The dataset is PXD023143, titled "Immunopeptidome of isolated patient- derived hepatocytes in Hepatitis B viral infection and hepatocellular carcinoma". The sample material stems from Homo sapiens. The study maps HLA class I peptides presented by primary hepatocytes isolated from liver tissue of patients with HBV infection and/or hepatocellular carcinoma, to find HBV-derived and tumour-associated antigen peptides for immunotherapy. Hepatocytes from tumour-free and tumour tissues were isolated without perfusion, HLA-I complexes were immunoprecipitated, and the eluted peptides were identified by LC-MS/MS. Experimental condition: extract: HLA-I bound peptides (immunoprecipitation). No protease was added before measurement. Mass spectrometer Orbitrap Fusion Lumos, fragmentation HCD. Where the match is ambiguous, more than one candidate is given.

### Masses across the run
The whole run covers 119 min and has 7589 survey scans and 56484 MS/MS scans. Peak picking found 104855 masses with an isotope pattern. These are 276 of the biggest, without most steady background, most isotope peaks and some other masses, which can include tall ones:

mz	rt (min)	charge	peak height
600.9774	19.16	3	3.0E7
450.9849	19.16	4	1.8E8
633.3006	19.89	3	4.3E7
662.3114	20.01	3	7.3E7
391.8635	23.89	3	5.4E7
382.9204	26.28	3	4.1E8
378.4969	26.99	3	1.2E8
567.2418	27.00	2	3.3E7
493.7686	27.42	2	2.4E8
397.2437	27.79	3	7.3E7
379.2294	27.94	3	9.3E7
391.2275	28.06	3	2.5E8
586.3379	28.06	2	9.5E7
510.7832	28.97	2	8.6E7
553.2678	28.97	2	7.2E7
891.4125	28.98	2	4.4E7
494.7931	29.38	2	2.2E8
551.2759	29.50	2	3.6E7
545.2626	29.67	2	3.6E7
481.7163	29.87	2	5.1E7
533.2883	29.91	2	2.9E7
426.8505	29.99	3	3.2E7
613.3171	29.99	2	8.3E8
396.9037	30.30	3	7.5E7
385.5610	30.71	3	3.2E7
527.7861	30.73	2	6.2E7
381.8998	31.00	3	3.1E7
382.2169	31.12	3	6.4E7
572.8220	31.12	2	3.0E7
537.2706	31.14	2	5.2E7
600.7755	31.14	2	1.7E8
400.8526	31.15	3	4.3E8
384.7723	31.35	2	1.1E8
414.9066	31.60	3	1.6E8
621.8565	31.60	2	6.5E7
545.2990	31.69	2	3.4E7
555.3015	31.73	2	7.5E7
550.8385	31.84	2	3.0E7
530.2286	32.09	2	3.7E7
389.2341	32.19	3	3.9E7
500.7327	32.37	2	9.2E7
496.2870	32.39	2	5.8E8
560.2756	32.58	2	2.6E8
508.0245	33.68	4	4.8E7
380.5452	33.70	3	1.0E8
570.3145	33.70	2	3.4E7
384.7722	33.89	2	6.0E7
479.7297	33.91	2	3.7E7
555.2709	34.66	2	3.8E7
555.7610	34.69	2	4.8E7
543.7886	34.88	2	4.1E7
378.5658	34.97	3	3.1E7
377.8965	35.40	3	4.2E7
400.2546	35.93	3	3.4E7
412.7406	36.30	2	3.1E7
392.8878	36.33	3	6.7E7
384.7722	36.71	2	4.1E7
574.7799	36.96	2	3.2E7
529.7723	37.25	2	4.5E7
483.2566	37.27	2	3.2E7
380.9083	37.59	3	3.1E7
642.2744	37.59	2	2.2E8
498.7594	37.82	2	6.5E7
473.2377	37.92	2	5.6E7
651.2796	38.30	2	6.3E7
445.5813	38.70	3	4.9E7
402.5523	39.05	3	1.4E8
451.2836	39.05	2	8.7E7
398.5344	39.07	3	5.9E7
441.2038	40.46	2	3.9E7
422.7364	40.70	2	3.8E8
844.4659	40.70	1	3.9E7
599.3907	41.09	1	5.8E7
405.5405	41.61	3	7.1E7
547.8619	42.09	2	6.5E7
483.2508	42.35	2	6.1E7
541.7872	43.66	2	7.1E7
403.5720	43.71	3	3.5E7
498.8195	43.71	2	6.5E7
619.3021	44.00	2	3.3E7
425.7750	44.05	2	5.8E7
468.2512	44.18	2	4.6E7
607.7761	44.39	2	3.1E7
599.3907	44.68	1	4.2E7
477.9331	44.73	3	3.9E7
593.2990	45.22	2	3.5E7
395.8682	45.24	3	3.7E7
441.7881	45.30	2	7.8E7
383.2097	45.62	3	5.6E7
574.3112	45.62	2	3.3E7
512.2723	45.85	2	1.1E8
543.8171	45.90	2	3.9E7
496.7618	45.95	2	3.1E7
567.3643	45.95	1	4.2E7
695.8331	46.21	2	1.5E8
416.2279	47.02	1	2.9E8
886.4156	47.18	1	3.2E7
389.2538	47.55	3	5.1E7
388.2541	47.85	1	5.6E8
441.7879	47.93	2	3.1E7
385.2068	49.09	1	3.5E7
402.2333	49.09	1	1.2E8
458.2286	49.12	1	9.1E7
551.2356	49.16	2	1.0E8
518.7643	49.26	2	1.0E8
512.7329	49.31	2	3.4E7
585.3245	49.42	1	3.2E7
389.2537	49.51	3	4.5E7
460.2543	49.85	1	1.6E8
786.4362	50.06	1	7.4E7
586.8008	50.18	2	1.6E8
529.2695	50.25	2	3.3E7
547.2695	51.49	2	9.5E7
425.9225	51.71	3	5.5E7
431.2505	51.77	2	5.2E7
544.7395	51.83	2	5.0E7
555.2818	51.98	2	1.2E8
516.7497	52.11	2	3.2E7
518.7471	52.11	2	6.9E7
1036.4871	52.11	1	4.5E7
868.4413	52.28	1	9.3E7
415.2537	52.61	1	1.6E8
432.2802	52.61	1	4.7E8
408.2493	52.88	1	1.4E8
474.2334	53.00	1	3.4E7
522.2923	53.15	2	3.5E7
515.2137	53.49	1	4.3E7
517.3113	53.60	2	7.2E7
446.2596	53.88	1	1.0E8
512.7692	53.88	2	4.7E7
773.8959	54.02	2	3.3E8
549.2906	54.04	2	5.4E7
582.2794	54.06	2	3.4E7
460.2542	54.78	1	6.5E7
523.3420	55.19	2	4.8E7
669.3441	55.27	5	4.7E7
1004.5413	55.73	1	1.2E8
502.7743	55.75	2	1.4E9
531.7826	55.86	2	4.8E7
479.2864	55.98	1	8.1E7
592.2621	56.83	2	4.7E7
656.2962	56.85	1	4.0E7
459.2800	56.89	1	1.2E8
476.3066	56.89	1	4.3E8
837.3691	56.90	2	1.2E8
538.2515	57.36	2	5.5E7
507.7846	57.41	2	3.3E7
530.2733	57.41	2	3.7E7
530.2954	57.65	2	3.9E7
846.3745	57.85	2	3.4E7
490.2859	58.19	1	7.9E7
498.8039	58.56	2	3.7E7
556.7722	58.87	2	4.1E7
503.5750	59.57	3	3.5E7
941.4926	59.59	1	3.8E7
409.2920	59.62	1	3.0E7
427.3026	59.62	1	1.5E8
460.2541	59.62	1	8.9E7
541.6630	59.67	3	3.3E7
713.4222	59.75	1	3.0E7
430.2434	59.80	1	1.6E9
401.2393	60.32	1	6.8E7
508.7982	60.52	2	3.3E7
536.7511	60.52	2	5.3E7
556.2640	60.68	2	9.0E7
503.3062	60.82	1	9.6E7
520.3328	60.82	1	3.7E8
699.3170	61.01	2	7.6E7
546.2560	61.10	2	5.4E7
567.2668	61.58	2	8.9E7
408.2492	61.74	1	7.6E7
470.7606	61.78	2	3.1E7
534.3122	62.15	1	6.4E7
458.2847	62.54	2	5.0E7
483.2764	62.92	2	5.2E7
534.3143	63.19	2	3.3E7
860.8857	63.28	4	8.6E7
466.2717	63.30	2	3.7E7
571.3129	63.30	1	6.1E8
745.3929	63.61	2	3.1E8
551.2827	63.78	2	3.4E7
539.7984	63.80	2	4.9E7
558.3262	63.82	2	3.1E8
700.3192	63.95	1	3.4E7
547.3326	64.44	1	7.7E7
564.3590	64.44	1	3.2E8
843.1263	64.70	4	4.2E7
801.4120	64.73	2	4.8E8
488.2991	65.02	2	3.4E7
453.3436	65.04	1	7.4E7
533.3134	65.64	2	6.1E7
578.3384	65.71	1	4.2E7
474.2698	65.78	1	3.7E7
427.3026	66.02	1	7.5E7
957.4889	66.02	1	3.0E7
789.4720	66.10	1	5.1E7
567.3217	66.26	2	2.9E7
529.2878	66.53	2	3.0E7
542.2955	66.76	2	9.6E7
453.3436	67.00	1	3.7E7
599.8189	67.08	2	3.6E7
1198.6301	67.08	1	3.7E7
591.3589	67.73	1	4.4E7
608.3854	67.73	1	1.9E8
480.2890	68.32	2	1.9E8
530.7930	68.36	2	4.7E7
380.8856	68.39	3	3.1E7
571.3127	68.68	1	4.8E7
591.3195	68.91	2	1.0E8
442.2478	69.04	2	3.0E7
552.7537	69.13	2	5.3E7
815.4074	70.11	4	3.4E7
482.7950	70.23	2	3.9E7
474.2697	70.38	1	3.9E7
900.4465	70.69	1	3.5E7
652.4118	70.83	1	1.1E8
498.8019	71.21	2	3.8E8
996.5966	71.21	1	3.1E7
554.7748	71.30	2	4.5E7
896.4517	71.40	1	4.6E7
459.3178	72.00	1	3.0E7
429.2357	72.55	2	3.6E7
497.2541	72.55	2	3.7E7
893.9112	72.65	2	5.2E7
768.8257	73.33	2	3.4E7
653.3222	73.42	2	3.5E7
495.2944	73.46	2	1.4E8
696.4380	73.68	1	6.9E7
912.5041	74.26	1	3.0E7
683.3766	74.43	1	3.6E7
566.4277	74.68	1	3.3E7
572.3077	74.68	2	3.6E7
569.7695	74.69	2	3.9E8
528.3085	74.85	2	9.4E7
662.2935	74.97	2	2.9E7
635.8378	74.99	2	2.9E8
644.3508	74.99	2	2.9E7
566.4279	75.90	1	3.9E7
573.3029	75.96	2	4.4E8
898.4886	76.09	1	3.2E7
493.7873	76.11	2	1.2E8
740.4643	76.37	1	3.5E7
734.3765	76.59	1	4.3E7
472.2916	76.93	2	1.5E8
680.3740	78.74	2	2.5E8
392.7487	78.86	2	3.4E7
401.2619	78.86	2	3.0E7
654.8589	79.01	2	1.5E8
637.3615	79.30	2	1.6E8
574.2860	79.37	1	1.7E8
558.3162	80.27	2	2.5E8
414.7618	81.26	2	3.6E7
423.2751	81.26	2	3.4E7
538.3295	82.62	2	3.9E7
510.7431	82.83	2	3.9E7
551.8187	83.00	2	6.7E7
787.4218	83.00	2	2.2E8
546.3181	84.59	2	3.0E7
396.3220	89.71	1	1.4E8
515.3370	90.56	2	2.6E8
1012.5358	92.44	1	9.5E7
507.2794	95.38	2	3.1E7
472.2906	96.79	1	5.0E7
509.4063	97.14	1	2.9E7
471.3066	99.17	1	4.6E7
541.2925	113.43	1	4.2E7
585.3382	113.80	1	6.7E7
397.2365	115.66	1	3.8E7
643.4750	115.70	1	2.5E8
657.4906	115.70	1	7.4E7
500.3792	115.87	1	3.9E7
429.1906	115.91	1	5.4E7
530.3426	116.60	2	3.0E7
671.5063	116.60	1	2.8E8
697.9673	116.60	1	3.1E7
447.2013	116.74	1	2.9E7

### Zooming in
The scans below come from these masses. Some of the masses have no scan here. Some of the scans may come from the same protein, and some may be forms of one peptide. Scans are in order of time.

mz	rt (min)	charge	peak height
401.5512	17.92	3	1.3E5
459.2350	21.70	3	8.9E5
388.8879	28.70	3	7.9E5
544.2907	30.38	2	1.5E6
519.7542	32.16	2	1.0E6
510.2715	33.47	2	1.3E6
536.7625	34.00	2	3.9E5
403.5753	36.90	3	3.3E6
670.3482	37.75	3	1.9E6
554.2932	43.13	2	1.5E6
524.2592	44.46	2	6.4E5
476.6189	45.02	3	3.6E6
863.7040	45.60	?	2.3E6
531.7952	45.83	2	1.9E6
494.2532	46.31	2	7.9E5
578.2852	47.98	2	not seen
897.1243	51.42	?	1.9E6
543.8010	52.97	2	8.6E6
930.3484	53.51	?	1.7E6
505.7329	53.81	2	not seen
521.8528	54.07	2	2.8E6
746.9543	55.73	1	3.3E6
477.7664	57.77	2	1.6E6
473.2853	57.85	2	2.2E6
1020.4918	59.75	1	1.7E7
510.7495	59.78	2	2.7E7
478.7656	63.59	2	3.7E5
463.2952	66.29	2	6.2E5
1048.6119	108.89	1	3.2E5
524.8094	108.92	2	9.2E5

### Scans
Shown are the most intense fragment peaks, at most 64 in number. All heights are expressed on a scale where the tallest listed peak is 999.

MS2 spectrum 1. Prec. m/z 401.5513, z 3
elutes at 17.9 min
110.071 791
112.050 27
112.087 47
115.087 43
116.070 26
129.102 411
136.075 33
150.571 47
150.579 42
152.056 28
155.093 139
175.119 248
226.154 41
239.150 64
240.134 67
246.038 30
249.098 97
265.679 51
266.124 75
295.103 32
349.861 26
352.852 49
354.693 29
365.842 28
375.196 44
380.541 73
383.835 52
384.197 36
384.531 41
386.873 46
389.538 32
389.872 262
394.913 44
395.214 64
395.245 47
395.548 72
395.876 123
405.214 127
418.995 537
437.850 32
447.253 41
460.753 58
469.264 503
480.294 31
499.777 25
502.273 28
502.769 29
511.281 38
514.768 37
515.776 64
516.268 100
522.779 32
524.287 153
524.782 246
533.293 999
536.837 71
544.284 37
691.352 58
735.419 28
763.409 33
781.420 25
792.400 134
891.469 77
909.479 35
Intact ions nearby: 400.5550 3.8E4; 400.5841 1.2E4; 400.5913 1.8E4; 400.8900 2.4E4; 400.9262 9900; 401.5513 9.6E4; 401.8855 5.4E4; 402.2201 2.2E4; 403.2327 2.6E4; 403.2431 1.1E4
Best match: HQKTFRTER
Probability: 0.99
Alternative assignments: none found
From: Eukaryotic translation initiation factor 3 subunit I (EIF3I, Q13347)
Fragment assignments:
- 175.119: y1
- 354.693: y5(2+)
- 469.264: y7(2+)
- 533.293: y8(2+)
- 266.124: b2
- 514.768: b8(2+)
- 544.284: y4-NH3
- 691.352: y5-NH3
- 792.400: y6-NH3
- 460.753: y7-NH3(2+)
- 524.287: y8-H2O(2+)
- 524.782: y8-NH3(2+)
- 249.098: b2-NH3
- 395.548: precursor-H2O(3+)
- 395.876: precursor-NH3(3+)
- 110.071: Imm-H
- 112.087: Imm-R-NH3

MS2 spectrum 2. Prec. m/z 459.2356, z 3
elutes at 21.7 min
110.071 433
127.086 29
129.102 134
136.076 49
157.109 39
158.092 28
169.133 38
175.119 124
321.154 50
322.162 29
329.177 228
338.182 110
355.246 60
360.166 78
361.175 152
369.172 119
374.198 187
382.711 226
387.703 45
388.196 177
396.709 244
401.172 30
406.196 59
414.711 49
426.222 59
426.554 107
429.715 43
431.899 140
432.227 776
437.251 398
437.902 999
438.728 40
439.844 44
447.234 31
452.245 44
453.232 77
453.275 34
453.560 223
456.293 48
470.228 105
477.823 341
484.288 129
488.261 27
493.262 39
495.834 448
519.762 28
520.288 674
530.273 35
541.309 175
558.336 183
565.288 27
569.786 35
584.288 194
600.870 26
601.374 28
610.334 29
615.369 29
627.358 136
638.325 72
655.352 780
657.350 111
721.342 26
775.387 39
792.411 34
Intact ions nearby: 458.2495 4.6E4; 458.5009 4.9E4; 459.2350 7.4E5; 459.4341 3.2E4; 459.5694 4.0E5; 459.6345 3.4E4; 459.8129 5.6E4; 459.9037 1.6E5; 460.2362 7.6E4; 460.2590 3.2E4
Best match: RVVEGNHM(+15.99)VYR
Probability: 0.99
Alternative assignments: none found
From: Cytohesin-2 (CYTH2, Q99418)
Fragment assignments:
- 175.119: y1
- 338.182: y2
- 437.251: y3
- 584.288: y4
- 721.342: y5
- 361.175: y5(2+)
- 355.246: b3
- 484.288: b4
- 541.309: b5
- 655.352: b6
- 792.411: b7
- 396.709: b7(2+)
- 470.228: b8(2+)
- 519.762: b9(2+)
- 157.109: y1-H2O
- 158.092: y1-NH3
- 321.154: y2-NH3
- 520.288: y4-CH4SO
- 657.350: y5-CH4SO
- 329.177: y5-CH4SO(2+)
- 638.325: b6-NH3
- 775.387: b7-NH3
- 387.703: b7-H2O(2+)
- 388.196: b7-NH3(2+)
- 456.293: a4
- 627.358: a6
- 437.902: precursor-CH4SO(3+)
- 453.232: precursor-H2O(3+)
- 453.560: precursor-NH3(3+)
- 110.071: Imm-H
- 136.076: Imm-Y

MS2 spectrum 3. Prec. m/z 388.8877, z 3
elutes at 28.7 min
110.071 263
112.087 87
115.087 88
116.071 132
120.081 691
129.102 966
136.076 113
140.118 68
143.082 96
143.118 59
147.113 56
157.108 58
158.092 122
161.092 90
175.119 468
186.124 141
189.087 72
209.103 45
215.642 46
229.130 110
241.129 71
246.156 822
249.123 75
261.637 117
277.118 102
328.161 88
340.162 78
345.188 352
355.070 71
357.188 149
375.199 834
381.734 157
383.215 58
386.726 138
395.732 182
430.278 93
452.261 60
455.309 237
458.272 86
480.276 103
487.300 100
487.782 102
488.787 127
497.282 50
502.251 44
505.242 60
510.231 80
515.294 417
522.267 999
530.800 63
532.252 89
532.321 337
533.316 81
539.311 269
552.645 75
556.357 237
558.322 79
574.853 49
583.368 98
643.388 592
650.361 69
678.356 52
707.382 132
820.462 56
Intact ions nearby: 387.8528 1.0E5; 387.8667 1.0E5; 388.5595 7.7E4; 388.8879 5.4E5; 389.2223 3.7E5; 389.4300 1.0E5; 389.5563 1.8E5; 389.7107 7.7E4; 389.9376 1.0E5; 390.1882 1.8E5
Best match: STRIGKFEAR
Probability: 0.99
Alternative assignments: none found
From: Eukaryotic translation initiation factor 3 subunit I (EIF3I, Q13347)
Fragment assignments:
- 175.119: y1
- 246.156: y2
- 375.199: y3
- 522.267: y4
- 261.637: y4(2+)
- 650.361: y5
- 707.382: y6
- 820.462: y7
- 488.787: y8(2+)
- 539.311: y9(2+)
- 189.087: b2
- 345.188: b3
- 458.272: b4
- 515.294: b5
- 643.388: b6
- 395.732: b7(2+)
- 157.108: y1-H2O
- 158.092: y1-NH3
- 229.130: y2-NH3
- 357.188: y3-H2O
- 505.242: y4-NH3
- 480.276: y8-NH3(2+)
- 530.800: y9-NH3(2+)
- 328.161: b3-NH3
- 497.282: b5-H2O
- 386.726: b7-H2O(2+)
- 161.092: a2
- 430.278: a4
- 487.300: a5
- 383.215: precursor-NH3(3+)
- 186.124: internal GK
- 249.123: internal FE-CO
- 277.118: internal FE
- 455.309: internal RIGK
- 112.087: Imm-R-NH3
- 120.081: Imm-F

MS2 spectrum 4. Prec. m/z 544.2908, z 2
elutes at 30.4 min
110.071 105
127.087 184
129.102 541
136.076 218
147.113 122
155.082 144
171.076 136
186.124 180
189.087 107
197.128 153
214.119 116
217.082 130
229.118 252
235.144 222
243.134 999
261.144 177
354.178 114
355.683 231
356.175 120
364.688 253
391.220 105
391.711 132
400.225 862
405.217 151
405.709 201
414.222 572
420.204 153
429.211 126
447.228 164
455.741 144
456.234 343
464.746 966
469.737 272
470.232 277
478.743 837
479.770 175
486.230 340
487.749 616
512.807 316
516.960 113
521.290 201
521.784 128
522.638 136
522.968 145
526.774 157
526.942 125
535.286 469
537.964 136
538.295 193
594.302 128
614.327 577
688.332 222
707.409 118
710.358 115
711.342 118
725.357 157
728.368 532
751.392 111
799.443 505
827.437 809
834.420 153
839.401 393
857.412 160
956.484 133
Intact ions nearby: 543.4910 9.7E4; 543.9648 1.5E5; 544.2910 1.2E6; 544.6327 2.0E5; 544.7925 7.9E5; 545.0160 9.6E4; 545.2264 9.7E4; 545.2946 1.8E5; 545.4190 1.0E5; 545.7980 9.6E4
Best match: ERAEKNVEL
Probability: 0.99
Alternative assignments: none found
From: U4/U6.U5 tri-snRNP-associated protein 1 (SART1, O43290)
Fragment assignments:
- 261.144: y2
- 479.770: y8(2+)
- 486.230: b4
- 614.327: b5
- 728.368: b6
- 364.688: b6(2+)
- 827.437: b7
- 414.222: b7(2+)
- 956.484: b8
- 478.743: b8(2+)
- 243.134: y2-H2O
- 710.358: b6-H2O
- 711.342: b6-NH3
- 355.683: b6-H2O(2+)
- 356.175: b6-NH3(2+)
- 405.217: b7-H2O(2+)
- 405.709: b7-NH3(2+)
- 469.737: b8-H2O(2+)
- 470.232: b8-NH3(2+)
- 799.443: a7
- 535.286: precursor-H2O(2+)
- 186.124: internal NV-CO
- 214.119: internal NV
- 229.118: internal VE

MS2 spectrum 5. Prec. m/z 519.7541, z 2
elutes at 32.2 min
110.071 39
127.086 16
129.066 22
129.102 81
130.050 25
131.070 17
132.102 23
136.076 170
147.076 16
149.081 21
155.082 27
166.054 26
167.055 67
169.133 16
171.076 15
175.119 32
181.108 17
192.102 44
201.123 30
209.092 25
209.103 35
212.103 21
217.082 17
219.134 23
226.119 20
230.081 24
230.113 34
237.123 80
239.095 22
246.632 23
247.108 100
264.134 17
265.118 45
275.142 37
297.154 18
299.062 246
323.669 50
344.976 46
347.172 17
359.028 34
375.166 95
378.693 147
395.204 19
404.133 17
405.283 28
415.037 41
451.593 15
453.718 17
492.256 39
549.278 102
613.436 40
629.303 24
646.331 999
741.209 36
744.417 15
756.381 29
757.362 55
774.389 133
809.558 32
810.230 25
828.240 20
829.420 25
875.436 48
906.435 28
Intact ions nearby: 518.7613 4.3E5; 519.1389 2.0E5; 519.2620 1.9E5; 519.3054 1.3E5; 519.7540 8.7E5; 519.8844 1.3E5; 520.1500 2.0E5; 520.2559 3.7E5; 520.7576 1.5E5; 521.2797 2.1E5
Best match: YTQPGPGYR
Probability: 0.99
Alternative assignments: none found
From: Protein TFG (TFG, Q92734)
Fragment assignments:
- 175.119: y1
- 395.204: y3
- 492.256: y4
- 246.632: y4(2+)
- 549.278: y5
- 275.142: y5(2+)
- 646.331: y6
- 323.669: y6(2+)
- 774.389: y7
- 875.436: y8
- 265.118: b2
- 629.303: y6-NH3
- 757.362: y7-NH3
- 247.108: b2-H2O
- 375.166: b3-H2O
- 237.123: a2
- 127.086: internal PG-CO
- 155.082: internal PG
- 212.103: internal GPG
- 226.119: internal QP
- 230.113: internal TQ
- 136.076: Imm-Y

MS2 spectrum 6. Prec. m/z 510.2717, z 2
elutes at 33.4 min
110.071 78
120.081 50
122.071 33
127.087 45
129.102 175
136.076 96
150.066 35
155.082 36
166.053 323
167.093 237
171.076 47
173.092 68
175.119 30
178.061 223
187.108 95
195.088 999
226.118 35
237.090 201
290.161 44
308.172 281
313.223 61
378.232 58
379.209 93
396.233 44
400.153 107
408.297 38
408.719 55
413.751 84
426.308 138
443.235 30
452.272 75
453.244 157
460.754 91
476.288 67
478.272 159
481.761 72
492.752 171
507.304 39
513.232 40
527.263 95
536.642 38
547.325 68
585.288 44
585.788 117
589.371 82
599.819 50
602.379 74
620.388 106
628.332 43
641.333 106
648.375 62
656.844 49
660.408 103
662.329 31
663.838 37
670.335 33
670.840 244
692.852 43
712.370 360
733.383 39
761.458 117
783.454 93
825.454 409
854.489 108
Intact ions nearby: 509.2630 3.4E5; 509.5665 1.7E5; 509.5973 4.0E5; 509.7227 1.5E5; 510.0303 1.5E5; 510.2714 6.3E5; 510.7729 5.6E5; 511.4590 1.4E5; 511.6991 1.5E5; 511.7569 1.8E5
Best match: GHLAKIYAM(+15.99)
Probability: 0.99
Alternative assignments: none found
From: Guanine nucleotide-binding protein G(I)/G(S)/G(T) subunit beta-2 (GNB2, P62879) (or a close relative)
Fragment assignments:
- 166.053: y1
- 237.090: y2
- 400.153: y3
- 513.232: y4
- 641.333: y5
- 712.370: y6
- 825.454: y7
- 481.761: y8(2+)
- 195.088: b2
- 308.172: b3
- 379.209: b4
- 507.304: b5
- 620.388: b6
- 783.454: b7
- 854.489: b8
- 173.092: y2-CH4SO
- 648.375: y6-CH4SO
- 761.458: y7-CH4SO
- 290.161: b3-H2O
- 602.379: b6-H2O
- 167.093: a2
- 478.272: precursor-CH4SO(2+)
- 313.223: internal LAK
- 426.308: internal LAKI
- 476.288: internal AKIY
- 110.071: Imm-H
- 136.076: Imm-Y

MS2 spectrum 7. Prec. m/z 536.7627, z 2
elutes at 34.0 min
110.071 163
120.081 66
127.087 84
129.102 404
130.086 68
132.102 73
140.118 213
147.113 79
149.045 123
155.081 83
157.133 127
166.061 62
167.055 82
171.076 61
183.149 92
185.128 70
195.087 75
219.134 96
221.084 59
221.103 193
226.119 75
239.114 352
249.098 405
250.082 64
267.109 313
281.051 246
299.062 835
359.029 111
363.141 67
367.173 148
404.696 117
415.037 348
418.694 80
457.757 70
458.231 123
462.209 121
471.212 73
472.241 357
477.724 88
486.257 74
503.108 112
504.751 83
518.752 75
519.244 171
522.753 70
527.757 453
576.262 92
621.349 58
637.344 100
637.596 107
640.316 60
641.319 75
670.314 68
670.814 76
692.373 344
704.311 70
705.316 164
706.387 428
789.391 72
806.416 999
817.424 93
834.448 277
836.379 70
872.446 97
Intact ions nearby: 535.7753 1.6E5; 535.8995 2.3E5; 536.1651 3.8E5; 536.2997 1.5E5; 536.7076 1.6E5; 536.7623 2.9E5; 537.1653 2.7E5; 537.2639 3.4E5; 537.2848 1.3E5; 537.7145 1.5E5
Best match: EHNGRPYSL
Probability: 0.99
Alternative assignments: none found
From: 1,4-alpha-glucan-branching enzyme (GBE1, Q04446)
Fragment assignments:
- 132.102: y1
- 219.134: y2
- 692.373: y6
- 806.416: y7
- 472.241: y8(2+)
- 267.109: b2
- 471.212: b8(2+)
- 789.391: y7-NH3
- 249.098: b2-H2O
- 363.141: b3-H2O
- 576.262: b5-H2O
- 836.379: b7-H2O
- 418.694: b7-H2O(2+)
- 462.209: b8-H2O(2+)
- 239.114: a2
- 527.757: precursor-H2O(2+)
- 110.071: Imm-H

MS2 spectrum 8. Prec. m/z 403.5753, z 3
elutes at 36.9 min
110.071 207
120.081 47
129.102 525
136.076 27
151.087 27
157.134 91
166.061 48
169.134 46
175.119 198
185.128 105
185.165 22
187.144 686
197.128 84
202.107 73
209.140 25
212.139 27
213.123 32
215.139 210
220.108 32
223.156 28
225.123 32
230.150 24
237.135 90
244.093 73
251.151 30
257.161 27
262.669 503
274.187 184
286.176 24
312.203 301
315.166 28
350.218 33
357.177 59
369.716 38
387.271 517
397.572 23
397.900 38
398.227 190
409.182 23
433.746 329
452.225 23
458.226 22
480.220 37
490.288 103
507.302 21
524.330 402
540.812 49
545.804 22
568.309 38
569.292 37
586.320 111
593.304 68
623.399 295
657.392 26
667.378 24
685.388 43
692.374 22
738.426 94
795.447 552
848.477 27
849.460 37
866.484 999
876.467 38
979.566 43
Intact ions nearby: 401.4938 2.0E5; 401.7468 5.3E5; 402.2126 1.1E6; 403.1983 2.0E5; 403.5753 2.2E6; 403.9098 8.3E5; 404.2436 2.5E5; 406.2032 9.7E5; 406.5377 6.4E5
Best match: KTLAGDVHIVR
Probability: 0.99
Alternative assignments: none found
From: Vacuolar protein sorting-associated protein 29 (VPS29, Q9UBQ0)
Fragment assignments:
- 175.119: y1
- 274.187: y2
- 387.271: y3
- 524.330: y4
- 262.669: y4(2+)
- 623.399: y5
- 312.203: y5(2+)
- 738.426: y6
- 369.716: y6(2+)
- 795.447: y7
- 398.227: y7(2+)
- 866.484: y8
- 433.746: y8(2+)
- 979.566: y9
- 490.288: y9(2+)
- 540.812: y10(2+)
- 230.150: b2
- 586.320: b6
- 685.388: b7
- 257.161: y2-NH3
- 507.302: y4-NH3
- 848.477: y8-H2O
- 849.460: y8-NH3
- 212.139: b2-H2O
- 213.123: b2-NH3
- 568.309: b6-H2O
- 569.292: b6-NH3
- 667.378: b7-H2O
- 657.392: a7
- 397.572: precursor-H2O(3+)
- 397.900: precursor-NH3(3+)
- 157.134: internal LA-CO
- 185.128: internal LA
- 187.144: internal TL-CO
- 197.128: internal TL-H2O
- 209.140: internal VH-CO
- 215.139: internal TL
- 223.156: internal HI-CO
- 237.135: internal VH
- 244.093: internal AGD
- 251.151: internal HI
- 286.176: internal TLA
- 350.218: internal VHI
- 357.177: internal LAGD
- 409.182: internal GDVH
- 110.071: Imm-H

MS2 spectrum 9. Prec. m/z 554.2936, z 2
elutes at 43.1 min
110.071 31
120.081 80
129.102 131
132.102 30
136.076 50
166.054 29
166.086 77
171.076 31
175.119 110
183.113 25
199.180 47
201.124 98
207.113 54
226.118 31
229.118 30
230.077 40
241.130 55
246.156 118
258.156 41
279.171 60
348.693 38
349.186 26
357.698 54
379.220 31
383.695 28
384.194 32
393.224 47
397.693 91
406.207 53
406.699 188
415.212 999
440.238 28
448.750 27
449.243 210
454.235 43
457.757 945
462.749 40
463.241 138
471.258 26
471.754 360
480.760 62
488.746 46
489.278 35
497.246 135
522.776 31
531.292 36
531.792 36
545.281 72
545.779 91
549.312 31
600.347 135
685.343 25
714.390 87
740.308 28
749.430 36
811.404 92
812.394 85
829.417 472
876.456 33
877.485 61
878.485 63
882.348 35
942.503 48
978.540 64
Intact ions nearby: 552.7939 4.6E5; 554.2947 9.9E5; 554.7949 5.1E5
Best match: TRVDKNDIF
Probability: 0.99
Alternative assignments: none found
From: DNA-directed RNA polymerase II subunit RPB7 (POLR2G, P62487)
Fragment assignments:
- 166.086: y1
- 279.171: y2
- 258.156: b2
- 600.347: b5
- 714.390: b6
- 357.698: b6(2+)
- 829.417: b7
- 415.212: b7(2+)
- 942.503: b8
- 471.754: b8(2+)
- 241.130: b2-NH3
- 348.693: b6-H2O(2+)
- 349.186: b6-NH3(2+)
- 811.404: b7-H2O
- 812.394: b7-NH3
- 406.207: b7-H2O(2+)
- 406.699: b7-NH3(2+)
- 462.749: b8-H2O(2+)
- 463.241: b8-NH3(2+)
- 545.779: precursor-NH3(2+)
- 201.124: internal DI-CO
- 229.118: internal DI
- 230.077: internal ND
- 471.258: internal KNDI
- 120.081: Imm-F
Another precursor seems to contribute: KTQSILFNR/2 at m/z 553.82, with y1 175.119, y4 549.312, y6 749.430, y7 877.485, y8 978.540

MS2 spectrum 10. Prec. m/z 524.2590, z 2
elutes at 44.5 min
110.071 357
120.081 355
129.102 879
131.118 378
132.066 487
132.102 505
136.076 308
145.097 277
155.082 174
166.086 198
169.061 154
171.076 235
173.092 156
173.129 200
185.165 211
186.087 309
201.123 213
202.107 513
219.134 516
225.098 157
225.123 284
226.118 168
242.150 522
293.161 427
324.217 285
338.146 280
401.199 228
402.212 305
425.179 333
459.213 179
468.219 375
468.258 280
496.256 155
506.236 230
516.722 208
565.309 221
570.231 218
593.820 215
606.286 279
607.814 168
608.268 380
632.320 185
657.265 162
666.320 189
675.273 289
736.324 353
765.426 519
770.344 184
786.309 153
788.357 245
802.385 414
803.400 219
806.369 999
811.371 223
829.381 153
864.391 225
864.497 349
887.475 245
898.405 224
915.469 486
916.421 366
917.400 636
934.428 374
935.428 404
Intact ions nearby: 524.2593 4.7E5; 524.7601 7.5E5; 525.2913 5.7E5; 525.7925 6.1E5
Best match: IQAEHSYSL
Probability: 0.99
Alternative assignments: none found
From: Cyclic AMP-responsive element-binding protein 3-like protein 2 (CREB3L2, Q70SY1) (or a close relative)
Fragment assignments:
- 132.102: y1
- 219.134: y2
- 606.286: y5
- 806.369: y7
- 934.428: y8
- 242.150: b2
- 666.320: b6
- 829.381: b7
- 916.421: b8
- 201.123: y2-H2O
- 788.357: y7-H2O
- 917.400: y8-NH3
- 225.123: b2-NH3
- 811.371: b7-H2O
- 898.405: b8-H2O
- 338.146: internal AEH
- 425.179: internal AEHS
- 110.071: Imm-H
- 136.076: Imm-Y
- 935.428: y8 iso1

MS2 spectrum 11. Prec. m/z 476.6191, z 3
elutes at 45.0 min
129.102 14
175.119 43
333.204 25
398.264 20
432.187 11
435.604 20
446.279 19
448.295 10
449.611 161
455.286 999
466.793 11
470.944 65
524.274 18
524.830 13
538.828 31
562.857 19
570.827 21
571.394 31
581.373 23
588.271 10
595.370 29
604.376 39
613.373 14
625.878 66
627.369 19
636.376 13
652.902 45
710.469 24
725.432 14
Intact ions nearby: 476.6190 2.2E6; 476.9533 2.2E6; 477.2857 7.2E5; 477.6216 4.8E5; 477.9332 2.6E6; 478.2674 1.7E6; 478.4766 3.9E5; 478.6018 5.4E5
Best match: RM(+15.99)FHIRAVILR
Probability: 0.90
Alternative assignments: none found
From: HLA class II histocompatibility antigen, DP alpha 1 chain (HLA-DPA1, P20036)
Fragment assignments:
- 175.119: y1
- 571.394: y5
- 562.857: y9(2+)
- 636.376: y10(2+)
- 588.271: b4
- 570.827: b9(2+)
- 627.369: b10(2+)
- 710.469: y6-NH3
- 604.376: y10-CH4SO(2+)
- 524.274: b4-CH4SO
- 455.286: precursor-CH4SO(3+)
- 470.944: precursor-NH3(3+)

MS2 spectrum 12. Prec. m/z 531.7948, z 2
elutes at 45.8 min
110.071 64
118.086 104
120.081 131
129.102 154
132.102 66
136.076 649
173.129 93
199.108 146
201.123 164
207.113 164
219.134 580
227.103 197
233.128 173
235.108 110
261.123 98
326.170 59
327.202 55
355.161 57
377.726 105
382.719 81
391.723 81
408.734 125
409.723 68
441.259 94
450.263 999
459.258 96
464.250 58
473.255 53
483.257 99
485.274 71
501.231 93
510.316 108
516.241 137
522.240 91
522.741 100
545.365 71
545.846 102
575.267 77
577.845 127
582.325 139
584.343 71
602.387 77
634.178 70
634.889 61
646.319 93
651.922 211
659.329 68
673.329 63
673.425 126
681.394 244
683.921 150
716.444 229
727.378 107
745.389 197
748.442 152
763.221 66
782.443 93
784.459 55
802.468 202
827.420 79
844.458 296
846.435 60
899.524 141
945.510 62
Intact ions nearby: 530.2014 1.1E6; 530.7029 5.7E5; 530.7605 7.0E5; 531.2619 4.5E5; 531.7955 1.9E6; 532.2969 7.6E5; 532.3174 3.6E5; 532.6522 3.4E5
Best match: YPEQKVVTV
Probability: 0.99
Alternative assignments: none found
From: Vacuolar protein sorting-associated protein 29 (VPS29, Q9UBQ0)
Fragment assignments:
- 118.086: y1
- 219.134: y2
- 545.365: y5
- 673.425: y6
- 802.468: y7
- 899.524: y8
- 450.263: y8(2+)
- 261.123: b2
- 646.319: b5
- 745.389: b6
- 844.458: b7
- 945.510: b8
- 473.255: b8(2+)
- 201.123: y2-H2O
- 784.459: y7-H2O
- 441.259: y8-H2O(2+)
- 727.378: b6-H2O
- 464.250: b8-H2O(2+)
- 233.128: a2
- 199.108: internal PE-CO
- 227.103: internal PE
- 355.161: internal PEQ
- 483.257: internal PEQK
- 485.274: internal EQKV
- 582.325: internal PEQKV
- 681.394: internal PEQKVV
- 136.076: Imm-Y

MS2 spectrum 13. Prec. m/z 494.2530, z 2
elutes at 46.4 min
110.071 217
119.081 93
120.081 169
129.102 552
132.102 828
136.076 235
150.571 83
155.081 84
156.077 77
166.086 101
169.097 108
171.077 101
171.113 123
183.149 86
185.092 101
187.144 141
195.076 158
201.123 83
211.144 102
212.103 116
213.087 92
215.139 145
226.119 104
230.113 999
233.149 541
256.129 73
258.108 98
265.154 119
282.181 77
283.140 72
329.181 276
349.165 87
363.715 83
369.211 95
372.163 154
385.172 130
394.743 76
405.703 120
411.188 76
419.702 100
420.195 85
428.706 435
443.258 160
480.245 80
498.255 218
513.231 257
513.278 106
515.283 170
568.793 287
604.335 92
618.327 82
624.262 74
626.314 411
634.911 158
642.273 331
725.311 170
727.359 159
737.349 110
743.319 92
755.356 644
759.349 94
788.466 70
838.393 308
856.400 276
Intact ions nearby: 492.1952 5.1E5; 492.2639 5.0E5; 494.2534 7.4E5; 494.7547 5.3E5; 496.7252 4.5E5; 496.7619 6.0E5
Best match: IPASEQETL
Probability: 0.98
Alternative assignments: none found
From: E3 ubiquitin-protein ligase Mdm2 (MDM2, Q00987)
Fragment assignments:
- 132.102: y1
- 233.149: y2
- 211.144: b2
- 282.181: b3
- 369.211: b4
- 498.255: b5
- 626.314: b6
- 755.356: b7
- 856.400: b8
- 215.139: y2-H2O
- 759.349: y7-H2O
- 480.245: b5-H2O
- 737.349: b7-H2O
- 838.393: b8-H2O
- 183.149: a2
- 727.359: a7
- 256.129: internal PAS
- 385.172: internal PASE
- 513.231: internal PASEQ
- 642.273: internal PASEQE

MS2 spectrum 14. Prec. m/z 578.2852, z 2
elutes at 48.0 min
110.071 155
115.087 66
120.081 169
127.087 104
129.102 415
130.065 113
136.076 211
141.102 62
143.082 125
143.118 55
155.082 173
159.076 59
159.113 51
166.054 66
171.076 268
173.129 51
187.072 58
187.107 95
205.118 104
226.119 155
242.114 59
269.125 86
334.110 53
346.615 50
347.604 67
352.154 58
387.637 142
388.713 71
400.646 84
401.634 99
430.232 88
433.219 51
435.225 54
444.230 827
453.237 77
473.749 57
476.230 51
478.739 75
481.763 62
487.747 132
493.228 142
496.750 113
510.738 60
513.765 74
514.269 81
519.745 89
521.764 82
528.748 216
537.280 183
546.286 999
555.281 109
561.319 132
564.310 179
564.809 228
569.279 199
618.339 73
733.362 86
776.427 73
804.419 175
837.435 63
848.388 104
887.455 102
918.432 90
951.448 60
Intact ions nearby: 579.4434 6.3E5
Best match: ERFKGWM(+15.99)SV
Probability: 0.99
Alternative assignments: none found
From: StAR-related lipid transfer protein 8 (STARD8, Q92502)
Fragment assignments:
- 205.118: y2
- 352.154: y3
- 513.765: y8(2+)
- 433.219: b3
- 561.319: b4
- 618.339: b5
- 804.419: b6
- 951.448: b7
- 476.230: b7(2+)
- 519.745: b8(2+)
- 187.107: y2-H2O
- 481.763: y8-CH4SO(2+)
- 269.125: b2-NH3
- 887.455: b7-CH4SO
- 510.738: b8-H2O(2+)
- 546.286: precursor-CH4SO(2+)
- 569.279: precursor-H2O(2+)
- 120.081: Imm-F
- 514.269: y8(2+) iso1

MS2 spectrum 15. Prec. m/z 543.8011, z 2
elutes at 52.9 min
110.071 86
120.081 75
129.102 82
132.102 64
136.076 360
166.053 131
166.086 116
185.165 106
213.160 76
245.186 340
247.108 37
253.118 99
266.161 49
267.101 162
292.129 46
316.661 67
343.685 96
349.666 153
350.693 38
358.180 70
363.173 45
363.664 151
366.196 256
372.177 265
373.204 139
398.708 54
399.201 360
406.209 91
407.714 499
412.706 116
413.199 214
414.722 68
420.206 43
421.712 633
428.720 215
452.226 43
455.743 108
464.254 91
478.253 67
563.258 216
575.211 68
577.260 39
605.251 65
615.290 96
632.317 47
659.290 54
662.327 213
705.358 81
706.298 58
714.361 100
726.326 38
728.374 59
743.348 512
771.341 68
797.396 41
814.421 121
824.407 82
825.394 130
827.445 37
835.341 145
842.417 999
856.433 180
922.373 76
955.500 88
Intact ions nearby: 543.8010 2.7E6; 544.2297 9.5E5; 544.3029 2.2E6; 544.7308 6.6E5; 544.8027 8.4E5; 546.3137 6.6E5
Best match: HKDAYQVIL
Probability: 0.99
Alternative assignments: none found
From: Apoptosis inhibitor 5 (API5, Q9BZZ5)
Fragment assignments:
- 132.102: y1
- 245.186: y2
- 266.161: b2
- 452.226: b4
- 615.290: b5
- 743.348: b6
- 372.177: b6(2+)
- 842.417: b7
- 421.712: b7(2+)
- 955.500: b8
- 478.253: b8(2+)
- 726.326: b6-NH3
- 363.664: b6-NH3(2+)
- 824.407: b7-H2O
- 825.394: b7-NH3
- 412.706: b7-H2O(2+)
- 413.199: b7-NH3(2+)
- 814.421: a7
- 185.165: internal VI-CO
- 213.160: internal VI
- 292.129: internal YQ
- 110.071: Imm-H
- 136.076: Imm-Y

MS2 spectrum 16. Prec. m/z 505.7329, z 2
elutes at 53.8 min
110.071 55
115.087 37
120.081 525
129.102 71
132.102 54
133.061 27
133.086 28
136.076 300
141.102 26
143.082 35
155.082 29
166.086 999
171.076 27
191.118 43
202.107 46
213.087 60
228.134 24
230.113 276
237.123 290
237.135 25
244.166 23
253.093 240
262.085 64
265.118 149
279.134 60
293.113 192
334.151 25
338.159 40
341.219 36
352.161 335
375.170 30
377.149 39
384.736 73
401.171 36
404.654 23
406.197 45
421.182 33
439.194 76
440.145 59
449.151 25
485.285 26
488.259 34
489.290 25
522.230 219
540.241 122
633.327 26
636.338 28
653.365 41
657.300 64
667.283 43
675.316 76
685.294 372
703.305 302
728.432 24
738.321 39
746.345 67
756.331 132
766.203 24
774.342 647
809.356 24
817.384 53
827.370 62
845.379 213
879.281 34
Best match: DHVSTYAAF
Probability: 0.99
Alternative assignments: none found
From: HLA class II histocompatibility antigen, DP alpha 1 chain (HLA-DPA1, P20036)
Fragment assignments:
- 166.086: y1
- 237.123: y2
- 253.093: b2
- 352.161: b3
- 439.194: b4
- 540.241: b5
- 703.305: b6
- 774.342: b7
- 845.379: b8
- 334.151: b3-H2O
- 421.182: b4-H2O
- 522.230: b5-H2O
- 685.294: b6-H2O
- 756.331: b7-H2O
- 827.370: b8-H2O
- 746.345: a7
- 817.384: a8
- 115.087: internal AA-CO
- 143.082: internal AA
- 237.135: internal HV
- 265.118: internal TY
- 110.071: Imm-H
- 120.081: Imm-F
- 136.076: Imm-Y

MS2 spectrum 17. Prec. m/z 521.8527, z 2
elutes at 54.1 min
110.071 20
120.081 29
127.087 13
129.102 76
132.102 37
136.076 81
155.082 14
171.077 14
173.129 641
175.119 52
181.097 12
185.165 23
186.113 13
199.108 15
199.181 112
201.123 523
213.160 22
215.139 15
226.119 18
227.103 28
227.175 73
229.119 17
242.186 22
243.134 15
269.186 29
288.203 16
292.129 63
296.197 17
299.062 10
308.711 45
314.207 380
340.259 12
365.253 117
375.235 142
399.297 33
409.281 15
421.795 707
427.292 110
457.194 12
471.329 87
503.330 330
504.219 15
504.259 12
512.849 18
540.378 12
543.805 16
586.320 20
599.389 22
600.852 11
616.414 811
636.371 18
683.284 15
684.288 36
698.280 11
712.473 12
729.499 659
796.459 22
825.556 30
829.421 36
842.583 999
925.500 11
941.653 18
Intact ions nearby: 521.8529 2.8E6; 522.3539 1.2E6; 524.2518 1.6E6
Best match: TVLIIKSLR
Probability: 0.99
Alternative assignments: none found
From: HLA class II histocompatibility antigen, DP alpha 1 chain (HLA-DPA1, P20036)
Fragment assignments:
- 175.119: y1
- 288.203: y2
- 375.235: y3
- 503.330: y4
- 616.414: y5
- 308.711: y5(2+)
- 729.499: y6
- 365.253: y6(2+)
- 842.583: y7
- 421.795: y7(2+)
- 941.653: y8
- 471.329: y8(2+)
- 201.123: b2
- 314.207: b3
- 427.292: b4
- 540.378: b5
- 599.389: y5-NH3
- 712.473: y6-NH3
- 825.556: y7-NH3
- 296.197: b3-H2O
- 409.281: b4-H2O
- 173.129: a2
- 399.297: a4
- 512.849: precursor-H2O(2+)
- 185.165: internal VL-CO
- 199.181: internal LI-CO
- 213.160: internal VL
- 227.175: internal LI
- 242.186: internal IK
- 340.259: internal LII

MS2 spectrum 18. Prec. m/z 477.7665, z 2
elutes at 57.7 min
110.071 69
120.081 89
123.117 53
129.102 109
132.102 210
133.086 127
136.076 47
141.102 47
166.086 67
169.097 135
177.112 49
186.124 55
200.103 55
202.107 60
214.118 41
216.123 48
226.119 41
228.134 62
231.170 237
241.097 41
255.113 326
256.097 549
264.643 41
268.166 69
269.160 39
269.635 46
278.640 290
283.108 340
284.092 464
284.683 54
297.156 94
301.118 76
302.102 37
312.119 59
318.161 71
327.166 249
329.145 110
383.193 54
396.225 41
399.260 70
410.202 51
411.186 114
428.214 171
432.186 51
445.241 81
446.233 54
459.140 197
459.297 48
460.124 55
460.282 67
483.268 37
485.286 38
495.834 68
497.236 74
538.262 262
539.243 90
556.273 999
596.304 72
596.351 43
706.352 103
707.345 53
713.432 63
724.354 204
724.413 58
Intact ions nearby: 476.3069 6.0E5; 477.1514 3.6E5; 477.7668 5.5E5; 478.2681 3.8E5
Best match: QAEVQPAVL
Probability: 0.99
Alternative assignments: none found
From: StAR-related lipid transfer protein 8 (STARD8, Q92502)
Fragment assignments:
- 132.102: y1
- 231.170: y2
- 399.260: y4
- 200.103: b2
- 329.145: b3
- 428.214: b4
- 556.273: b5
- 312.119: b3-NH3
- 410.202: b4-H2O
- 411.186: b4-NH3
- 538.262: b5-H2O
- 539.243: b5-NH3
- 706.352: b7-H2O
- 268.166: internal PAV
- 297.156: internal QPA
- 396.225: internal VQPA

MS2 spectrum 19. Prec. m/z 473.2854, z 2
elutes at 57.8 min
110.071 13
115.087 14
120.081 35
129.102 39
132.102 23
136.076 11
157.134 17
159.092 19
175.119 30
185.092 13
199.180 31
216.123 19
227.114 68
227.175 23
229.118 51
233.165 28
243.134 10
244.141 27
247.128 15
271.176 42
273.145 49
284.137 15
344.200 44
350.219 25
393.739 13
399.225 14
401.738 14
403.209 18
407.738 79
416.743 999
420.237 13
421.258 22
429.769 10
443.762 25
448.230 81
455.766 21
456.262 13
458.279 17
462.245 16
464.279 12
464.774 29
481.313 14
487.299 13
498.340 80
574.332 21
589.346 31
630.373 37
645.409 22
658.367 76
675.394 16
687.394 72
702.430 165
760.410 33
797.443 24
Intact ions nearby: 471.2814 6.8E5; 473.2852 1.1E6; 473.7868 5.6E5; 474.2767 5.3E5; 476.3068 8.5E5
Best match: SRGFPLRL
Probability: 0.99
Alternative assignments: none found
From: Multifunctional methyltransferase subunit TRM112-like protein (TRMT112, Q9UI30)
Fragment assignments:
- 132.102: y1
- 498.340: y4
- 645.409: y5
- 702.430: y6
- 429.769: y7(2+)
- 244.141: b2
- 448.230: b4
- 273.145: b5(2+)
- 658.367: b6
- 407.738: b7(2+)
- 271.176: y2-NH3
- 481.313: y4-NH3
- 421.258: y7-NH3(2+)
- 227.114: b2-NH3
- 284.137: b3-NH3
- 797.443: b7-NH3
- 399.225: b7-NH3(2+)
- 420.237: a4
- 630.373: a6
- 464.279: precursor-H2O(2+)
- 464.774: precursor-NH3(2+)
- 120.081: Imm-F

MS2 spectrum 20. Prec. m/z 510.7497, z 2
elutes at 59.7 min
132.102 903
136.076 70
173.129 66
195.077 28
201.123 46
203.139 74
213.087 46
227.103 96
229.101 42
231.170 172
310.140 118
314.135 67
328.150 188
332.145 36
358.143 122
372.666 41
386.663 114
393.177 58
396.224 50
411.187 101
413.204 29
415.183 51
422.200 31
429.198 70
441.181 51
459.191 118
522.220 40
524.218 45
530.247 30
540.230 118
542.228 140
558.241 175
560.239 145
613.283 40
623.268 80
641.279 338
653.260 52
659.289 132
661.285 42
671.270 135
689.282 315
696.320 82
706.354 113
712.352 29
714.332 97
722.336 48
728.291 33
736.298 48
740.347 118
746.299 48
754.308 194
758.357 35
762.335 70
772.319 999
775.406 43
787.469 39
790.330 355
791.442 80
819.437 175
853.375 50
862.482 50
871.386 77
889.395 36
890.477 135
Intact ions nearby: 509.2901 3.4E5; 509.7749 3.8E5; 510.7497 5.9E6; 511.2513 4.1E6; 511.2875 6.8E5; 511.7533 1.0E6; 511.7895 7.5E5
Best match: MPETTETVL
Probability: 0.95
Alternative assignments: none found
From: HLA class II histocompatibility antigen, DP alpha 1 chain (HLA-DPA1, P20036)
Fragment assignments:
- 132.102: y1
- 231.170: y2
- 229.101: b2
- 358.143: b3
- 459.191: b4
- 560.239: b5
- 689.282: b6
- 790.330: b7
- 889.395: b8
- 441.181: b4-H2O
- 542.228: b5-H2O
- 671.270: b6-H2O
- 772.319: b7-H2O
- 871.386: b8-H2O
- 661.285: a6
- 762.335: a7
- 173.129: internal TV-CO
- 201.123: internal TV
- 227.103: internal PE
- 310.140: internal PET-H2O
- 314.135: internal ETT-H2O
- 328.150: internal PET
- 332.145: internal ETT
- 429.198: internal PETT
- 558.241: internal PETTE
- 659.289: internal PETTET

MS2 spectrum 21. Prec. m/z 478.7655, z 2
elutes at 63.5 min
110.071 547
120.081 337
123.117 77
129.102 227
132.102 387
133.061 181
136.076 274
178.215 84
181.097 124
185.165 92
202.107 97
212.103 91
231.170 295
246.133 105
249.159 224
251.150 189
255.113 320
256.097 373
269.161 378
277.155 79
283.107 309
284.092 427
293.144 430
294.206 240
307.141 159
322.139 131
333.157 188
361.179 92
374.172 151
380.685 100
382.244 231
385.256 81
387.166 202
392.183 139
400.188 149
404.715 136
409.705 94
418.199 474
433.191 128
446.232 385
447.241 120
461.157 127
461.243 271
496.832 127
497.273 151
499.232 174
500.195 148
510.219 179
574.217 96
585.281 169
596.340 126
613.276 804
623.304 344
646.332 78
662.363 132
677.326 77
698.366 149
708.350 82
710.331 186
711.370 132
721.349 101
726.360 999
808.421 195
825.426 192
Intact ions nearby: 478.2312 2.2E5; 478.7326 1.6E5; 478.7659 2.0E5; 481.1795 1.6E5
Best match: AHSM(+15.99)GIIVL
Probability: 0.99
Alternative assignments: none found
From: 1,4-alpha-glucan-branching enzyme (GBE1, Q04446)
Fragment assignments:
- 132.102: y1
- 231.170: y2
- 500.195: b5
- 613.276: b6
- 307.141: b6(2+)
- 726.360: b7
- 825.426: b8
- 662.363: b7-CH4SO
- 708.350: b7-H2O
- 585.281: a6
- 698.366: a7
- 110.071: Imm-H

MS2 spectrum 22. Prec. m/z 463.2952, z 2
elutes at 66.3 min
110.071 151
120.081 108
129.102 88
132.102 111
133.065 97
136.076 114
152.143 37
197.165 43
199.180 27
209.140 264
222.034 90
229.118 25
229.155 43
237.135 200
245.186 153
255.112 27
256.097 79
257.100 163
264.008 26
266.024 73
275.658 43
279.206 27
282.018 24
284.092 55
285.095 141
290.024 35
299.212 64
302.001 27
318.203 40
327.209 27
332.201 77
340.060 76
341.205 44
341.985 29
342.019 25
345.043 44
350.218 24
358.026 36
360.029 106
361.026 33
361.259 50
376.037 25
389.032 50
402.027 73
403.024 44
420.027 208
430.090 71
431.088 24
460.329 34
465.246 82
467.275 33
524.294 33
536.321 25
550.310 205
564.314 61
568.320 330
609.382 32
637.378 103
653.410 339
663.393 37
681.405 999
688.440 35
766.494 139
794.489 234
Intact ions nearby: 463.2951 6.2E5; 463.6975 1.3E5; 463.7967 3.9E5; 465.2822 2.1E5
Best match: APRAATIIL
Probability: 0.70
Alternative assignments: ARAPATLLL (0.10)
The evidence is split between these peptides.
Fragment assignments (best match):
- 132.102: y1
- 245.186: y2
- 467.275: b5
- 568.320: b6
- 681.405: b7
- 341.205: b7(2+)
- 794.489: b8
- 550.310: b6-H2O
- 275.658: b6-H2O(2+)
- 663.393: b7-H2O
- 332.201: b7-H2O(2+)
- 653.410: a7
- 766.494: a8

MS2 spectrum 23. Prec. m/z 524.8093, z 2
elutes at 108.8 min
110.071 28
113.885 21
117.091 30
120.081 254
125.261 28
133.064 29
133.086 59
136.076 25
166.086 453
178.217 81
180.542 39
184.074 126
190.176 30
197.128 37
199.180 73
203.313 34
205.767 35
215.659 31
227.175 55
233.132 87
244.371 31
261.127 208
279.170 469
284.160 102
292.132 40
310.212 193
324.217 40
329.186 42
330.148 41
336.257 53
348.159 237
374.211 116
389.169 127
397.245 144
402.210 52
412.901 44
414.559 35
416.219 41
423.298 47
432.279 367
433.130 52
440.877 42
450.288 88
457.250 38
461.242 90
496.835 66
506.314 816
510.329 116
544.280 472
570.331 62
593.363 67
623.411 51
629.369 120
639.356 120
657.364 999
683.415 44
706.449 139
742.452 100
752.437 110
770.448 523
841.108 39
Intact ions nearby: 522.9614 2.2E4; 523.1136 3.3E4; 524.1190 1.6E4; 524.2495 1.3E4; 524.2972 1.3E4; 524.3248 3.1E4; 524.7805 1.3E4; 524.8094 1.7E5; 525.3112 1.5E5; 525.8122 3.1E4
Best match: M(+15.99)ISPVLILF
Probability: 0.99
Alternative assignments: none found
From: Beta-2-glycoprotein 1 (APOH, P02749)
Fragment assignments:
- 166.086: y1
- 279.170: y2
- 261.127: b2
- 348.159: b3
- 544.280: b5
- 657.364: b6
- 770.448: b7
- 197.128: b2-CH4SO
- 284.160: b3-CH4SO
- 330.148: b3-H2O
- 593.363: b6-CH4SO
- 639.356: b6-H2O
- 706.449: b7-CH4SO
- 752.437: b7-H2O
- 233.132: a2
- 629.369: a6
- 742.452: a7
- 199.180: internal LI-CO
- 227.175: internal LI
- 310.212: internal PVL
- 397.245: internal ISPV
- 423.298: internal PVLI
- 120.081: Imm-F

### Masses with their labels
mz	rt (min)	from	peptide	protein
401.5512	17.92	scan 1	HQKTFRTER	EIF3I
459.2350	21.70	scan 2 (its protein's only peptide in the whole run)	RVVEGNHM(+15.99)VYR	CYTH2 (rests on one peptide)
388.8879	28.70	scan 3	STRIGKFEAR	EIF3I
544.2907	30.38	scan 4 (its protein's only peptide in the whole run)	ERAEKNVEL	SART1 (rests on one peptide)
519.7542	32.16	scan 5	YTQPGPGYR	TFG
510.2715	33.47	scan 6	GHLAKIYAM(+15.99)	GNB2 (or a close relative)
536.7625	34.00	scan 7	EHNGRPYSL	GBE1
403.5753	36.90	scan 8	KTLAGDVHIVR	VPS29
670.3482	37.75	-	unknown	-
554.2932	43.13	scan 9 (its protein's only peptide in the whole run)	TRVDKNDIF	POLR2G (rests on one peptide)
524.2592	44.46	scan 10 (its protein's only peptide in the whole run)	IQAEHSYSL	CREB3L2 (or a close relative) (rests on one peptide)
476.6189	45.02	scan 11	RM(+15.99)FHIRAVILR	HLA-DPA1
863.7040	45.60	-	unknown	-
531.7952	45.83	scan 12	YPEQKVVTV	VPS29
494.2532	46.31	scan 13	IPASEQETL	MDM2
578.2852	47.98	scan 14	ERFKGWM(+15.99)SV	STARD8
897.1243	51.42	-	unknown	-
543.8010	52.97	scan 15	HKDAYQVIL	API5
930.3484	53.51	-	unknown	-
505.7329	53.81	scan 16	DHVSTYAAF	HLA-DPA1
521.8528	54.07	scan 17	TVLIIKSLR	HLA-DPA1
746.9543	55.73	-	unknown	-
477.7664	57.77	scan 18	QAEVQPAVL	STARD8
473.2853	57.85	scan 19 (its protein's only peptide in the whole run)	SRGFPLRL	TRMT112 (rests on one peptide)
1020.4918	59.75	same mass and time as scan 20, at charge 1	MPETTETVL	HLA-DPA1
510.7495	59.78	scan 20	MPETTETVL	HLA-DPA1
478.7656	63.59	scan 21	AHSM(+15.99)GIIVL	GBE1
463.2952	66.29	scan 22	APRAATIIL (uncertain)	-
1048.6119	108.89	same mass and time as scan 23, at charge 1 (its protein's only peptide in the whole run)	M(+15.99)ISPVLILF	APOH (rests on one peptide)
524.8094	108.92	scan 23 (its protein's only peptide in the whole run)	M(+15.99)ISPVLILF	APOH (rests on one peptide)

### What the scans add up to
- Scans 1 and 3: 2 peptides of Eukaryotic translation initiation factor 3 subunit I (EIF3I, Q13347). These scans cover residues 222-230 and 259-268 of its 325 residues.
- Scans 7 and 21: 2 peptides of 1,4-alpha-glucan-branching enzyme (GBE1, Q04446). These scans cover residues 276-284 and 675-683 of its 702 residues.
- Scans 8 and 12: 2 peptides of Vacuolar protein sorting-associated protein 29 (VPS29, Q9UBQ0). These scans cover residues 50-60 and 69-77 of its 182 residues.
- Scans 11, 16, 17 and 20: 4 peptides of HLA class II histocompatibility antigen, DP alpha 1 chain (HLA-DPA1, P20036). These scans cover residues 6-16, 35-43, 217-225 and 241-249 of its 260 residues.
- Scans 14 and 18: 2 peptides of StAR-related lipid transfer protein 8 (STARD8, Q92502). These scans cover residues 377-385 and 833-841 of its 1023 residues.